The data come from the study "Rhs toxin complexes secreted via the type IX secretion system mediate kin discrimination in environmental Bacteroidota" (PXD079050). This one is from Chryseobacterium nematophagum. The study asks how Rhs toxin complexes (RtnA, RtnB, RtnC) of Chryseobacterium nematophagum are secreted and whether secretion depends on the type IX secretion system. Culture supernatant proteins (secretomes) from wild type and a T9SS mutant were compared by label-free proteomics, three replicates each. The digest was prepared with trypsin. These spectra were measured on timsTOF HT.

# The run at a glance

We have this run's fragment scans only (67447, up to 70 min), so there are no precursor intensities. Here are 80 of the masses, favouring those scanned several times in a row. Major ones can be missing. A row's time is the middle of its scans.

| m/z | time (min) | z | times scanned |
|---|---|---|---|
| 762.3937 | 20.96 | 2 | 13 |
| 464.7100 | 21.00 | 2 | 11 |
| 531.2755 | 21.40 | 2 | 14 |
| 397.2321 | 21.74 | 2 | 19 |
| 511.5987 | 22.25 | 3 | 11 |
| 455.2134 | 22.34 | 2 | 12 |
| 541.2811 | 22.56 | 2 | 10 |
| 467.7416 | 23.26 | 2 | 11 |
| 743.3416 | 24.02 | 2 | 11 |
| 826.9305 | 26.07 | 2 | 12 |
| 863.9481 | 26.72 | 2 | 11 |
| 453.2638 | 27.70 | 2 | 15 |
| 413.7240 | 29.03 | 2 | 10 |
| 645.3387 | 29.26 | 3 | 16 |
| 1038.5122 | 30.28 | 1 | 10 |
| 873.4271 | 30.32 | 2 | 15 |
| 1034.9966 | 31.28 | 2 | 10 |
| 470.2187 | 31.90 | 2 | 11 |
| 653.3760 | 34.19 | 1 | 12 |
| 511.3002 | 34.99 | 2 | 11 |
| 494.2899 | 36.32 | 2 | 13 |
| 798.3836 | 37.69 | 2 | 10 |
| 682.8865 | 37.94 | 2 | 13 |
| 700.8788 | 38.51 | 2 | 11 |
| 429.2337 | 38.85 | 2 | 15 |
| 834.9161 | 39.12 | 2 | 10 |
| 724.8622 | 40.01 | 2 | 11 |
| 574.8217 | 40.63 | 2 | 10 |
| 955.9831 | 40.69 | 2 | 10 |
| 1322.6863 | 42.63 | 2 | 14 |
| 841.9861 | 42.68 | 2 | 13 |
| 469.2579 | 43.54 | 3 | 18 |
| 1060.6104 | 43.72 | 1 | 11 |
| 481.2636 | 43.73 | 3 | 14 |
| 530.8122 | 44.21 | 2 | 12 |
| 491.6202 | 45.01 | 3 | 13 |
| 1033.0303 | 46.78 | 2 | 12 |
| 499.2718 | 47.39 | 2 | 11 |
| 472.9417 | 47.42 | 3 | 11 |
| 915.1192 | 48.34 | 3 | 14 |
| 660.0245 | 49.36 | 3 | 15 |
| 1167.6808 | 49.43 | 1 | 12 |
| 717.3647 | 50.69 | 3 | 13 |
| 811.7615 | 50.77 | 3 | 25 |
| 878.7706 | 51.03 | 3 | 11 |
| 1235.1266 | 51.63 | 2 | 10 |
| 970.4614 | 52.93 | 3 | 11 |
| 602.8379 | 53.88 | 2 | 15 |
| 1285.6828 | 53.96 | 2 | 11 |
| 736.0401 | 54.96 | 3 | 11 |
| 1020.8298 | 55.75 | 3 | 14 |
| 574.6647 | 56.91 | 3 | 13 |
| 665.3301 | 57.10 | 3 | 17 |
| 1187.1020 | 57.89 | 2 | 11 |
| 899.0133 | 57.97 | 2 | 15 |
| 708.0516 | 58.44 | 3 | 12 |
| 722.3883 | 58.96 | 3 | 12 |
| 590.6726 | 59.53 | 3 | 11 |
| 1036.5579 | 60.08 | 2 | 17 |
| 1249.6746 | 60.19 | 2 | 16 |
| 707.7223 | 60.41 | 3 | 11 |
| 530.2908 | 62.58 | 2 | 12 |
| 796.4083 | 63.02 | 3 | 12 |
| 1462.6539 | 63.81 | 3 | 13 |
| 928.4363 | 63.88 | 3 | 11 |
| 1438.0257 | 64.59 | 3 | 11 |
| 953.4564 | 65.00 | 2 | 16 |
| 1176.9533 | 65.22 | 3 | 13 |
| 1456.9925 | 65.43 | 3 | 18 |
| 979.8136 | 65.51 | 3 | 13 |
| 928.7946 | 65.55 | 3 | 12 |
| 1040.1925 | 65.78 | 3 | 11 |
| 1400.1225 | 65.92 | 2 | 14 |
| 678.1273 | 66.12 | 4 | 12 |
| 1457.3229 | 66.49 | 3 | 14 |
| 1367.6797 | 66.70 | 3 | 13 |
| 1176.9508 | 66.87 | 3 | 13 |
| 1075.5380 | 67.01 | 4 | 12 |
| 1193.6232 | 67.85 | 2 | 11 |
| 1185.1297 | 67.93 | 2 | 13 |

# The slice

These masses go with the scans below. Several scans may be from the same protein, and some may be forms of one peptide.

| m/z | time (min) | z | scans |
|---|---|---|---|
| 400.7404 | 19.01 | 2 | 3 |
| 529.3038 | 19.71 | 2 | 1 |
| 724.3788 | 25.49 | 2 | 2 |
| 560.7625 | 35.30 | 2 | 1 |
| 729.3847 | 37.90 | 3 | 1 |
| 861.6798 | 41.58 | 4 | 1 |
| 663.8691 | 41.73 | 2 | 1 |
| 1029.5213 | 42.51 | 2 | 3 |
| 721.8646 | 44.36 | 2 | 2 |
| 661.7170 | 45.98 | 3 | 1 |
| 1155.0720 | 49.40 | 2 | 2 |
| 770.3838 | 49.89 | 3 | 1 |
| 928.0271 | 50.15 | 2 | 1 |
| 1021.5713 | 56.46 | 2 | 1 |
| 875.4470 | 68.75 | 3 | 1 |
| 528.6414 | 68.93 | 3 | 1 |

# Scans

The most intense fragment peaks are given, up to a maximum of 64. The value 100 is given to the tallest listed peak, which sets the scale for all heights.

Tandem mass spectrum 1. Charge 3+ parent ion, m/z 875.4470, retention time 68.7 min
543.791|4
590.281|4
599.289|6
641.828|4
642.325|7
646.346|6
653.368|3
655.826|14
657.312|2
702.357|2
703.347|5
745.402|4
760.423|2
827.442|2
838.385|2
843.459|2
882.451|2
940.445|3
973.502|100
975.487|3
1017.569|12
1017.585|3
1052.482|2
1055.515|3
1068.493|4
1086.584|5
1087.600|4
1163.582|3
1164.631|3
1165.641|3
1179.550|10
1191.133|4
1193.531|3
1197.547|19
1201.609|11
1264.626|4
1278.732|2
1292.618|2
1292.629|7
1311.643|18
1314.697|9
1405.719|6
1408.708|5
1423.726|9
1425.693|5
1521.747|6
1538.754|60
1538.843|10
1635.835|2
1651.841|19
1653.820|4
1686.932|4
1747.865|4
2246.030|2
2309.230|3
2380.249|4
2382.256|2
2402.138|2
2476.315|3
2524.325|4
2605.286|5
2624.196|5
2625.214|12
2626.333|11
First choice: EDAFDIHIQQILDLPMVDAEAIK
Estimated confidence: 0.90
Explained peaks: [(543.79, "y10++"), (590.28, "b10-H2O++"), (599.29, "b10++"), (646.35, "y6"), (655.83, "b11++"), (703.35, "b12-H2O++"), (745.40, "y7"), (973.50, "y9"), (1052.48, "b9-NH3"), (1086.58, "y10"), (1179.55, "b10-H2O"), (1197.55, "b10"), (1201.61, "y11"), (1292.63, "b11-H2O"), (1314.70, "y12"), (1405.72, "b12-H2O"), (1423.73, "b12"), (1521.75, "b13-NH3"), (1538.75, "b13"), (1538.84, "y14-NH3"), (1651.84, "b14"), (2309.23, "y20"), (2380.25, "y21")]

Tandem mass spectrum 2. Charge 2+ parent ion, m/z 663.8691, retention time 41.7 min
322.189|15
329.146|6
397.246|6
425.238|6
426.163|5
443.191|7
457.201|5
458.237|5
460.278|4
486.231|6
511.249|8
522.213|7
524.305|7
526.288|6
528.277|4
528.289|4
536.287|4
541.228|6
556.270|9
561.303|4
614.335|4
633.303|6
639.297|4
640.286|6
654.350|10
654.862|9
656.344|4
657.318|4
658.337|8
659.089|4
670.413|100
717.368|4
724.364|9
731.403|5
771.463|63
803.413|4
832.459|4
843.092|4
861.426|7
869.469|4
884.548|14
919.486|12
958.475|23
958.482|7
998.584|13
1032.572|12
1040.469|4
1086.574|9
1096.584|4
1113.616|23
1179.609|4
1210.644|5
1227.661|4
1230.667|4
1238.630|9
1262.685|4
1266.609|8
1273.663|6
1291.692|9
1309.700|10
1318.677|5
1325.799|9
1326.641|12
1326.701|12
First choice: VNDNLTPLDVVK
Estimated confidence: 0.99
Explained peaks: [(329.15, "b3"), (425.24, "PLDV internal"), (426.16, "b4-NH3"), (443.19, "b4"), (460.28, "y4"), (524.31, "PLDVV internal"), (528.28, "a5"), (556.27, "b5"), (614.34, "y11++"), (654.86, "precursor-H2O++"), (657.32, "b6"), (670.41, "y6"), (771.46, "y7"), (884.55, "y8"), (998.58, "y9"), (1096.58, "y10-NH3"), (1113.62, "y10"), (1210.64, "y11-NH3"), (1227.66, "y11")]

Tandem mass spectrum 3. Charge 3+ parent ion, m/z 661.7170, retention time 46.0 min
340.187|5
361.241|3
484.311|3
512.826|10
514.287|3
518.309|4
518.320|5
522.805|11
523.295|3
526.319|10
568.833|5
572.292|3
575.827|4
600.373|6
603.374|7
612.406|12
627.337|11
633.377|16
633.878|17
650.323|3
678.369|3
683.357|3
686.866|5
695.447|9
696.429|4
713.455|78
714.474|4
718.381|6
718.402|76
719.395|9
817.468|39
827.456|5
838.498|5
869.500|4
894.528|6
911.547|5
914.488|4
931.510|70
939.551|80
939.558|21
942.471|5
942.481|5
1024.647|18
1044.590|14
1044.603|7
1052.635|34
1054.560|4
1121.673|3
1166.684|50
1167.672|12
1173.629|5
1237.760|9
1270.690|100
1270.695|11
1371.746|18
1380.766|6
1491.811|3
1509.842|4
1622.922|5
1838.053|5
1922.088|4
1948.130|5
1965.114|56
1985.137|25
First choice: KKIELTPEINVDEILTK
Estimated confidence: 0.99
Explained peaks: [(340.19, "PEI internal"), (361.24, "y3"), (484.31, "KIEL internal"), (514.29, "y9-NH3++"), (518.31, "b9-NH3++"), (522.81, "y9++"), (603.37, "y5"), (612.41, "b5"), (627.34, "y11-NH3++"), (633.38, "b11++"), (633.88, "b11++ 13C"), (695.45, "b6-H2O"), (696.43, "b6-NH3"), (713.46, "b6"), (718.40, "y6"), (817.47, "y7"), (914.49, "y8-NH3"), (931.51, "y8"), (939.55, "b8"), (1024.65, "a9"), (1044.59, "y9"), (1052.64, "b9"), (1166.68, "b10"), (1173.63, "y10"), (1270.69, "y11"), (1371.75, "y12"), (1380.77, "b12"), (1491.81, "b13-H2O"), (1509.84, "b13"), (1622.92, "b14")]

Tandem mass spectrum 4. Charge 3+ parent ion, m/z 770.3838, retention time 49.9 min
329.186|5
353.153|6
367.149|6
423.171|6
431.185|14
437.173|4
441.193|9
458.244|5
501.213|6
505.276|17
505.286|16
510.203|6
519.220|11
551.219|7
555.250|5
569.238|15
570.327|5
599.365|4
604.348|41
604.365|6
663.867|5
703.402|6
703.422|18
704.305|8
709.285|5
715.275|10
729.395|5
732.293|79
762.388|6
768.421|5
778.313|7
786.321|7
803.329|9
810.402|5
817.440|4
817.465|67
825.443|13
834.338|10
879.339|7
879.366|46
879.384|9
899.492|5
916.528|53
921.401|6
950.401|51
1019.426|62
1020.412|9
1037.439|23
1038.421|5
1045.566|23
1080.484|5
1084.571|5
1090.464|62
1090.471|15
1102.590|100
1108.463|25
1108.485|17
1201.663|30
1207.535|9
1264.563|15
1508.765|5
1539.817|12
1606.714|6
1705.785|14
First choice: THNSEYFASAVGEVNVVNLMK
Estimated confidence: 0.99
Explained peaks: [(353.15, "b3"), (431.19, "b7-H2O++"), (458.24, "VNLM internal"), (505.28, "y4"), (519.22, "b9++"), (551.22, "b5-H2O"), (569.24, "b5"), (604.35, "y5"), (703.42, "y6"), (704.31, "a6"), (715.28, "b6-NH3"), (732.29, "b6"), (817.47, "y7"), (879.37, "b7"), (899.49, "y8-NH3"), (916.53, "y8"), (950.40, "b8"), (1019.43, "b9-H2O"), (1020.41, "b9-NH3"), (1037.44, "b9"), (1045.57, "y9"), (1084.57, "y10-H2O"), (1090.46, "b10-H2O"), (1102.59, "y10"), (1108.46, "b10"), (1201.66, "y11"), (1207.54, "b11"), (1264.56, "b12"), (1606.71, "b15"), (1705.79, "b16")]

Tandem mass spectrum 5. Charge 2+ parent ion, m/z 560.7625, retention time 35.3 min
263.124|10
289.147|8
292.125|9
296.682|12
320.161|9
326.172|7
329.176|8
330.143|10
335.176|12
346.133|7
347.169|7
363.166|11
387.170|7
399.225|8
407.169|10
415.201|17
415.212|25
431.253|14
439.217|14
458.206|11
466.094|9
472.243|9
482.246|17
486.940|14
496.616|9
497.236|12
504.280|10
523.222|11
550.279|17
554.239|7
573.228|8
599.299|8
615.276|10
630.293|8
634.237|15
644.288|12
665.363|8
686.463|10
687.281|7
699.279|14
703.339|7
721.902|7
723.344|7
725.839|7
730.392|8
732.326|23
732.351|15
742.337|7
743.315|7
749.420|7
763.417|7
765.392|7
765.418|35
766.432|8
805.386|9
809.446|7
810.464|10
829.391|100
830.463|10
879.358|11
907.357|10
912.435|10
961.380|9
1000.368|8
First choice: AGYPSYFMGK
Estimated confidence: 0.90
Explained peaks: [(292.13, "b3"), (335.18, "y3"), (415.20, "y7++"), (458.21, "b5-H2O"), (482.25, "y4"), (732.35, "y6"), (829.39, "y7")]

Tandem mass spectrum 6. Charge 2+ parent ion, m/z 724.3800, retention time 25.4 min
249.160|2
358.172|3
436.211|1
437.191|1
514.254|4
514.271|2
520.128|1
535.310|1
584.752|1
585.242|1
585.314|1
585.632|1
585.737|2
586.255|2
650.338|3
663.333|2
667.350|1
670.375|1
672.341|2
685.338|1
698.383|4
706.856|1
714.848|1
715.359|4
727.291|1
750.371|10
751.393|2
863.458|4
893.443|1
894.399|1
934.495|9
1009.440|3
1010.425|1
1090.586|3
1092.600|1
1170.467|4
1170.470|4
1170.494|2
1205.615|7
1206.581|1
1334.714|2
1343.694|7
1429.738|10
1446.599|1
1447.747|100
First choice: NKN(+0.98)GVAISNLSSSR
Estimated confidence: 0.99
Explained peaks: [(358.17, "b3"), (436.21, "y4"), (514.25, "b5"), (663.33, "y6"), (667.35, "y13++"), (698.38, "b7"), (750.37, "y7"), (863.46, "y8"), (934.50, "y9"), (1090.59, "y11"), (1205.62, "y12"), (1447.75, "precursor")]

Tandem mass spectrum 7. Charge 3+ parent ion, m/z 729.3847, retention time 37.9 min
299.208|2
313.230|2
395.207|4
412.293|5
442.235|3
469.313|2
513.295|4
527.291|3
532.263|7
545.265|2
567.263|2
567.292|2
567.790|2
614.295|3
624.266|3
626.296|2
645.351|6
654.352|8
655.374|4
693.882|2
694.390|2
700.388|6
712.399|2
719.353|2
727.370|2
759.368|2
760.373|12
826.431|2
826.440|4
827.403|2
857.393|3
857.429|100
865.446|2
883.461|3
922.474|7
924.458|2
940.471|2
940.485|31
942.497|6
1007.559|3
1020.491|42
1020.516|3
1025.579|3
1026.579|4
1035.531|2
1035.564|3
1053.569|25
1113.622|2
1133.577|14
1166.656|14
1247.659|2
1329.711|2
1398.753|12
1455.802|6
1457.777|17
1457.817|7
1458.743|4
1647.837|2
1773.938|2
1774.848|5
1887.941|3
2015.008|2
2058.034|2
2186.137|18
First choice: KAVIGGEGNGGIIYPDLHYGR
Estimated confidence: 0.99
Explained peaks: [(299.21, "b3"), (395.21, "y3"), (412.29, "b4"), (442.24, "b10++"), (469.31, "b5"), (527.29, "b12++"), (532.26, "y4"), (567.29, "y9++"), (567.79, "y9++ 13C"), (626.30, "PDLHY internal"), (645.35, "y5"), (655.37, "b7"), (694.39, "b8-H2O"), (712.40, "b8"), (760.37, "y6"), (826.44, "b9"), (857.43, "y7"), (865.45, "b10-H2O"), (883.46, "b10"), (922.47, "b11-H2O"), (940.49, "b11"), (1020.49, "y8"), (1020.52, "y20-H2O++"), (1025.58, "a12"), (1026.58, "a12 13C"), (1035.56, "b12-H2O"), (1053.57, "b12"), (1133.58, "y9"), (1166.66, "b13"), (1329.71, "b14"), (1773.94, "b18-H2O"), (1774.85, "y17"), (1887.94, "y18"), (2058.03, "y20"), (2186.14, "precursor")]

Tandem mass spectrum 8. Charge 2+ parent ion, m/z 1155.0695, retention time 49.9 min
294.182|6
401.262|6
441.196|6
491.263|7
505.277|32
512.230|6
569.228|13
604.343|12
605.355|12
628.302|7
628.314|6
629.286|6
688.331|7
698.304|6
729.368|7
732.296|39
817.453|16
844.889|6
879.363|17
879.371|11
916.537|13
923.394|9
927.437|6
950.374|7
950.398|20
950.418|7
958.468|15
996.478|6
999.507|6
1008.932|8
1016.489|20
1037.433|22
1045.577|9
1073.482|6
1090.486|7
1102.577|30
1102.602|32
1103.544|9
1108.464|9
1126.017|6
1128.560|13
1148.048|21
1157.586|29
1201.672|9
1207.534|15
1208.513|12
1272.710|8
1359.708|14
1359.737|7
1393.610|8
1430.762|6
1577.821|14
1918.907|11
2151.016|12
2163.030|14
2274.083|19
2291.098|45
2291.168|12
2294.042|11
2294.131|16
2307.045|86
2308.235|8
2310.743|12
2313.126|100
The same neutral mass as scan 4, in a different charge state and at about the same time. The peaks in common include that scan's b11, y4, y5, y7, y8, y9, y10 and y11.
First choice: THNSEYFASAVGEVNVVNLMK
Estimated confidence: 0.99
Explained peaks: [(505.28, "y4"), (569.23, "b5"), (604.34, "y5"), (732.30, "b6"), (817.45, "y7"), (844.89, "b16-NH3++"), (879.36, "b7"), (916.54, "y8"), (950.40, "b8"), (1016.49, "b19++"), (1037.43, "b9"), (1045.58, "y9"), (1073.48, "b20-NH3++"), (1102.60, "y10"), (1108.46, "b10"), (1201.67, "y11"), (1207.53, "b11"), (1272.71, "y12"), (1359.74, "y13"), (1393.61, "b13"), (1430.76, "y14"), (1577.82, "y15"), (1918.91, "b18"), (2163.03, "b20")]

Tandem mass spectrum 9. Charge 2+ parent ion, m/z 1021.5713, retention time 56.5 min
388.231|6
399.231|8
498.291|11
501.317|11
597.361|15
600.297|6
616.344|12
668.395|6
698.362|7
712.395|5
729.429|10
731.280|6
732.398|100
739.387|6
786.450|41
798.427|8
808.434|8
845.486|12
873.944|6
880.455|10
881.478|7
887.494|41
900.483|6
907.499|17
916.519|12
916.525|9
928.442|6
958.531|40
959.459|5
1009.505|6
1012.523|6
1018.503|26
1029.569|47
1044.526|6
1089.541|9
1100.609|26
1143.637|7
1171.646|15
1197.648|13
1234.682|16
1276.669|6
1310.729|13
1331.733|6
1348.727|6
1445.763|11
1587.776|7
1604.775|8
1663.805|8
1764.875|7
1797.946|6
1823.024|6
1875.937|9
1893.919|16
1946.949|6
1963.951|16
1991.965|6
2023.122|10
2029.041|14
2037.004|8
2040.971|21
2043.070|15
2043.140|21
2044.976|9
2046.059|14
First choice: VVLDAVNSTGGIAIPM(+15.99)LLDK
Estimated confidence: 0.90
Explained peaks: [(498.29, "b5"), (597.36, "b6"), (668.40, "y6-CH4SO"), (732.40, "y6"), (798.43, "b8"), (808.43, "y16++"), (845.49, "y7"), (881.48, "b9-H2O"), (916.52, "y8"), (1143.64, "y11"), (1197.65, "b13"), (1310.73, "b14"), (1331.73, "y13"), (1445.76, "y14")]

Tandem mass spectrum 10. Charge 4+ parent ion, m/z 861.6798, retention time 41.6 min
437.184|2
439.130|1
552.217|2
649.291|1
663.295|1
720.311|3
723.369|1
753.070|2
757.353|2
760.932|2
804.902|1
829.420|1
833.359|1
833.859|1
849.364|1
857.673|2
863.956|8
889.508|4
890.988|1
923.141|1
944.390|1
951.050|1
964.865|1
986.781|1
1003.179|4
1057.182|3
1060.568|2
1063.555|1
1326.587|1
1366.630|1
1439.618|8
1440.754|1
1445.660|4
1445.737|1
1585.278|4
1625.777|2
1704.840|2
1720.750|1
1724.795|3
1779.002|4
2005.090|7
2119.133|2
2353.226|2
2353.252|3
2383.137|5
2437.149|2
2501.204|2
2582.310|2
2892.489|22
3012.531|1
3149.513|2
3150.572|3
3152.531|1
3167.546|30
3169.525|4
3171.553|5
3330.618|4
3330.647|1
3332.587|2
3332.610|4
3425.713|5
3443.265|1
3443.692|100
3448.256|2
First choice: LYC(+57.02)DPTGHFPHNPEPLKEHLGDIC(+57.02)ELVKK
Estimated confidence: 0.99
Explained peaks: [(437.18, "b3"), (439.13, "YC(+57.02)D internal"), (552.22, "b4"), (663.30, "b11++"), (720.31, "b12++"), (757.35, "b19+++"), (833.36, "b14++"), (833.86, "b14++ 13C"), (889.51, "y7"), (944.39, "b8"), (1003.18, "y26+++"), (1057.18, "b27+++"), (1439.62, "b12"), (1440.75, "y12"), (1585.28, "b27++"), (1779.00, "y15"), (2005.09, "y17"), (2119.13, "y18"), (2353.23, "y20"), (2383.14, "b20"), (2892.49, "y25"), (3149.51, "y27-H2O"), (3150.57, "y27-NH3"), (3167.55, "y27"), (3169.53, "b27"), (3330.62, "y28"), (3443.69, "precursor")]

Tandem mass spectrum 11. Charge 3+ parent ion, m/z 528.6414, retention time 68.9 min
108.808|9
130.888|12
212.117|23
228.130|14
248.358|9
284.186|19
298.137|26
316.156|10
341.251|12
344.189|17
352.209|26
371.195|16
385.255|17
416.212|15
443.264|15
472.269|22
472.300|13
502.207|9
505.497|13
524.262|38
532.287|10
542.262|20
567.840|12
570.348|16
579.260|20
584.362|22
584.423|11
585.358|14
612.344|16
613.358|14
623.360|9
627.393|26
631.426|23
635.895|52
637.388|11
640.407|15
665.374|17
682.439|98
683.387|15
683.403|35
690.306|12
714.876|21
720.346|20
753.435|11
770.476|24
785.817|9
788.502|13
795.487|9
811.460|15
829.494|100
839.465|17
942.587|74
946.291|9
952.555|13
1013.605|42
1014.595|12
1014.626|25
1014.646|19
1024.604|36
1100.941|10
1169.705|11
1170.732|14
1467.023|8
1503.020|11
First choice: DSLVGVALFLTHLAK
Estimated confidence: 0.90
Explained peaks: [(298.14, "b3-H2O"), (316.16, "b3"), (585.36, "y11++"), (682.44, "y13-H2O++"), (829.49, "y7"), (942.59, "y8"), (1013.61, "y9"), (1169.71, "y11")]

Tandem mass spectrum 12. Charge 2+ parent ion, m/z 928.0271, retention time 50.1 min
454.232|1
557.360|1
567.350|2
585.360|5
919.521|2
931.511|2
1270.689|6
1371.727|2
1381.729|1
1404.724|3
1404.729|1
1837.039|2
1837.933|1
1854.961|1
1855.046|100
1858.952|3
Compared with scan 3, this peptide measures about 128.09 Da lighter. The peaks in common include that scan's y8, y11 and y12. Moved by the same mass: that scan's b6 to 585.36 (b5 here), b13 to 1381.73 (b12 here).
First choice: KIELTPEINVDEILTK
Estimated confidence: 0.90
Explained peaks: [(567.35, "b5-H2O"), (585.36, "b5"), (931.51, "y8"), (1270.69, "y11"), (1371.73, "y12"), (1381.73, "b12"), (1855.05, "precursor")]

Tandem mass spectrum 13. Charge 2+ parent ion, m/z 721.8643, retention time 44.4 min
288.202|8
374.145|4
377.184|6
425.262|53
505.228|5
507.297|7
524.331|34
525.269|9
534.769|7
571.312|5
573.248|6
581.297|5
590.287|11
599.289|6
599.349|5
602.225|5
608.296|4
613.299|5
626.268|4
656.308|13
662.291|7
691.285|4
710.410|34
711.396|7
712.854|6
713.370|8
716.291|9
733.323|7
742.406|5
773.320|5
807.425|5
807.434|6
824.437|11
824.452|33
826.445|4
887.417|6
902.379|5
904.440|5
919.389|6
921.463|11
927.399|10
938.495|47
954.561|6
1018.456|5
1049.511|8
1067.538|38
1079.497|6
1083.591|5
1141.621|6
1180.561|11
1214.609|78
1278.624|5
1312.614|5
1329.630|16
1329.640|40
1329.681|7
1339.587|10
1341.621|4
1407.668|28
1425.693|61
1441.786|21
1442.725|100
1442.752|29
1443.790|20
First choice: IDFENNWVHLR
Estimated confidence: 0.99
Explained peaks: [(288.20, "y2"), (425.26, "y3"), (505.23, "b4"), (507.30, "y4-NH3"), (524.33, "y4"), (525.27, "y8-H2O++"), (599.29, "y9-NH3++"), (656.31, "y10-H2O++"), (710.41, "y5"), (712.85, "precursor-H2O++"), (716.29, "b6-NH3"), (733.32, "b6"), (807.43, "y6-NH3"), (824.45, "y6"), (919.39, "b7"), (921.46, "y7-NH3"), (938.50, "y7"), (1018.46, "b8"), (1067.54, "y8"), (1214.61, "y9"), (1312.61, "y10-NH3"), (1329.63, "y10"), (1442.73, "precursor")]

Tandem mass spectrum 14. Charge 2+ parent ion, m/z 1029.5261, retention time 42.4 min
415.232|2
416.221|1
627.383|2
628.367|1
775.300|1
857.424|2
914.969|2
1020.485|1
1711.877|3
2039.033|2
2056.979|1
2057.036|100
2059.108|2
First choice: AVIGGEGNGGIIYPDLHYGR
Estimated confidence: 0.60
Explained peaks: [(857.42, "y7"), (1020.49, "y8")]

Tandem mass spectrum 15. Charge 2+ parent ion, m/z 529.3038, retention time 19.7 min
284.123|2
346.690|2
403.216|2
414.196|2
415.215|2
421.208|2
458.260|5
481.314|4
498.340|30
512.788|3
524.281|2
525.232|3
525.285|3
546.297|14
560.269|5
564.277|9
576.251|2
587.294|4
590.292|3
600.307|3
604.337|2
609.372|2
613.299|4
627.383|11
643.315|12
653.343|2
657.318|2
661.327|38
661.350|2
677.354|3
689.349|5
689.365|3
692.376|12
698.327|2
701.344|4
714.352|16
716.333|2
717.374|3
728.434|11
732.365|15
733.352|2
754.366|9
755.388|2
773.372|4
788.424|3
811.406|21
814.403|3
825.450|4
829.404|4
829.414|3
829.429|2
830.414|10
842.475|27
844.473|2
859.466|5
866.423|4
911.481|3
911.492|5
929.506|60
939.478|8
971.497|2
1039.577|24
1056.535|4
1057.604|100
First choice: KSNTEPIIR
Estimated confidence: 0.99
Explained peaks: [(414.20, "b4-NH3"), (481.31, "y4-NH3"), (498.34, "y4"), (560.27, "b5"), (609.37, "y5-H2O"), (627.38, "y5"), (657.32, "b6"), (728.43, "y6"), (825.45, "y7-NH3"), (842.48, "y7"), (911.49, "y8-H2O"), (929.51, "y8"), (1057.60, "precursor")]

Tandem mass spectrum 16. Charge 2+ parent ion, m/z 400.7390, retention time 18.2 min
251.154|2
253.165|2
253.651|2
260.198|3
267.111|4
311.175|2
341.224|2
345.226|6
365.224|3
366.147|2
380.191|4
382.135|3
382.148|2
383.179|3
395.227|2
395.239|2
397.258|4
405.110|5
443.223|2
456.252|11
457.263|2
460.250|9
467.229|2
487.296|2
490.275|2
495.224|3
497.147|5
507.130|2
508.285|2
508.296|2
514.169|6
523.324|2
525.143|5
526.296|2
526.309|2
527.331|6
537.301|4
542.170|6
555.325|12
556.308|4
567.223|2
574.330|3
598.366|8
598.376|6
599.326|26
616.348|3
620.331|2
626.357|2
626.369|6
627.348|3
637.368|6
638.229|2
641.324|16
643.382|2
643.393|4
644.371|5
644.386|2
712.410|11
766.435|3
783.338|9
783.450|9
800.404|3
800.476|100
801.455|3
First choice: ALRDVAR
Estimated confidence: 0.99
Explained peaks: [(341.22, "b3"), (345.23, "y3"), (365.22, "y6++"), (443.22, "y4-NH3"), (456.25, "b4"), (460.25, "y4"), (527.33, "a5"), (537.30, "b5-H2O"), (555.33, "b5"), (598.37, "a6"), (599.33, "y5-NH3"), (616.35, "y5"), (626.36, "b6"), (712.41, "y6-NH3")]

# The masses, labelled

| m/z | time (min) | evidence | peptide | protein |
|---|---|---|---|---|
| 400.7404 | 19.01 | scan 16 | ALRDVAR | glmM |
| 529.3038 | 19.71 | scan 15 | KSNTEPIIR | glmM |
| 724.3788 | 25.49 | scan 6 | NKN(+0.98)GVAISNLSSSR | glmM |
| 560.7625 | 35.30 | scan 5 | AGYPSYFMGK | glmM |
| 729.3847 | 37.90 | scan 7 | KAVIGGEGNGGIIYPDLHYGR | glmM |
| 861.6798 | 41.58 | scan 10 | LYC(+57.02)DPTGHFPHNPEPLKEHLGDIC(+57.02)ELVKK | glmM |
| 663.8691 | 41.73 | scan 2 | VNDNLTPLDVVK | glmM |
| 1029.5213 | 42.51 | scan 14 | AVIGGEGNGGIIYPDLHYGR (uncertain) | glmM, if the peptide is right |
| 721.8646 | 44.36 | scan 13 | IDFENNWVHLR | glmM |
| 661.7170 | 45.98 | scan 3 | KKIELTPEINVDEILTK | glmM |
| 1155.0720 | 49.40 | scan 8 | THNSEYFASAVGEVNVVNLMK | glmM |
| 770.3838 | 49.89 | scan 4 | THNSEYFASAVGEVNVVNLMK | glmM |
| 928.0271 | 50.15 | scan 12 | KIELTPEINVDEILTK | glmM |
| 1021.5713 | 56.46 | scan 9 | VVLDAVNSTGGIAIPM(+15.99)LLDK | glmM |
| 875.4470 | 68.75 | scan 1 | EDAFDIHIQQILDLPMVDAEAIK | glmM |
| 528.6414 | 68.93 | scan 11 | DSLVGVALFLTHLAK | glmM |

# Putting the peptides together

- Scans 1, 2, 3, 4, 5, 6, 7, 8, 9, 10, 11, 12, 13, 15 and 16: 14 peptides of Phosphoglucosamine mutase (glmM, A0A3M7LF06). These scans cover residues 18-29, 157-179, 185-204, 212-240, 282-323, 326-361, 371-397 and 415-434 of its 460 residues. Scan 14 may belong here too.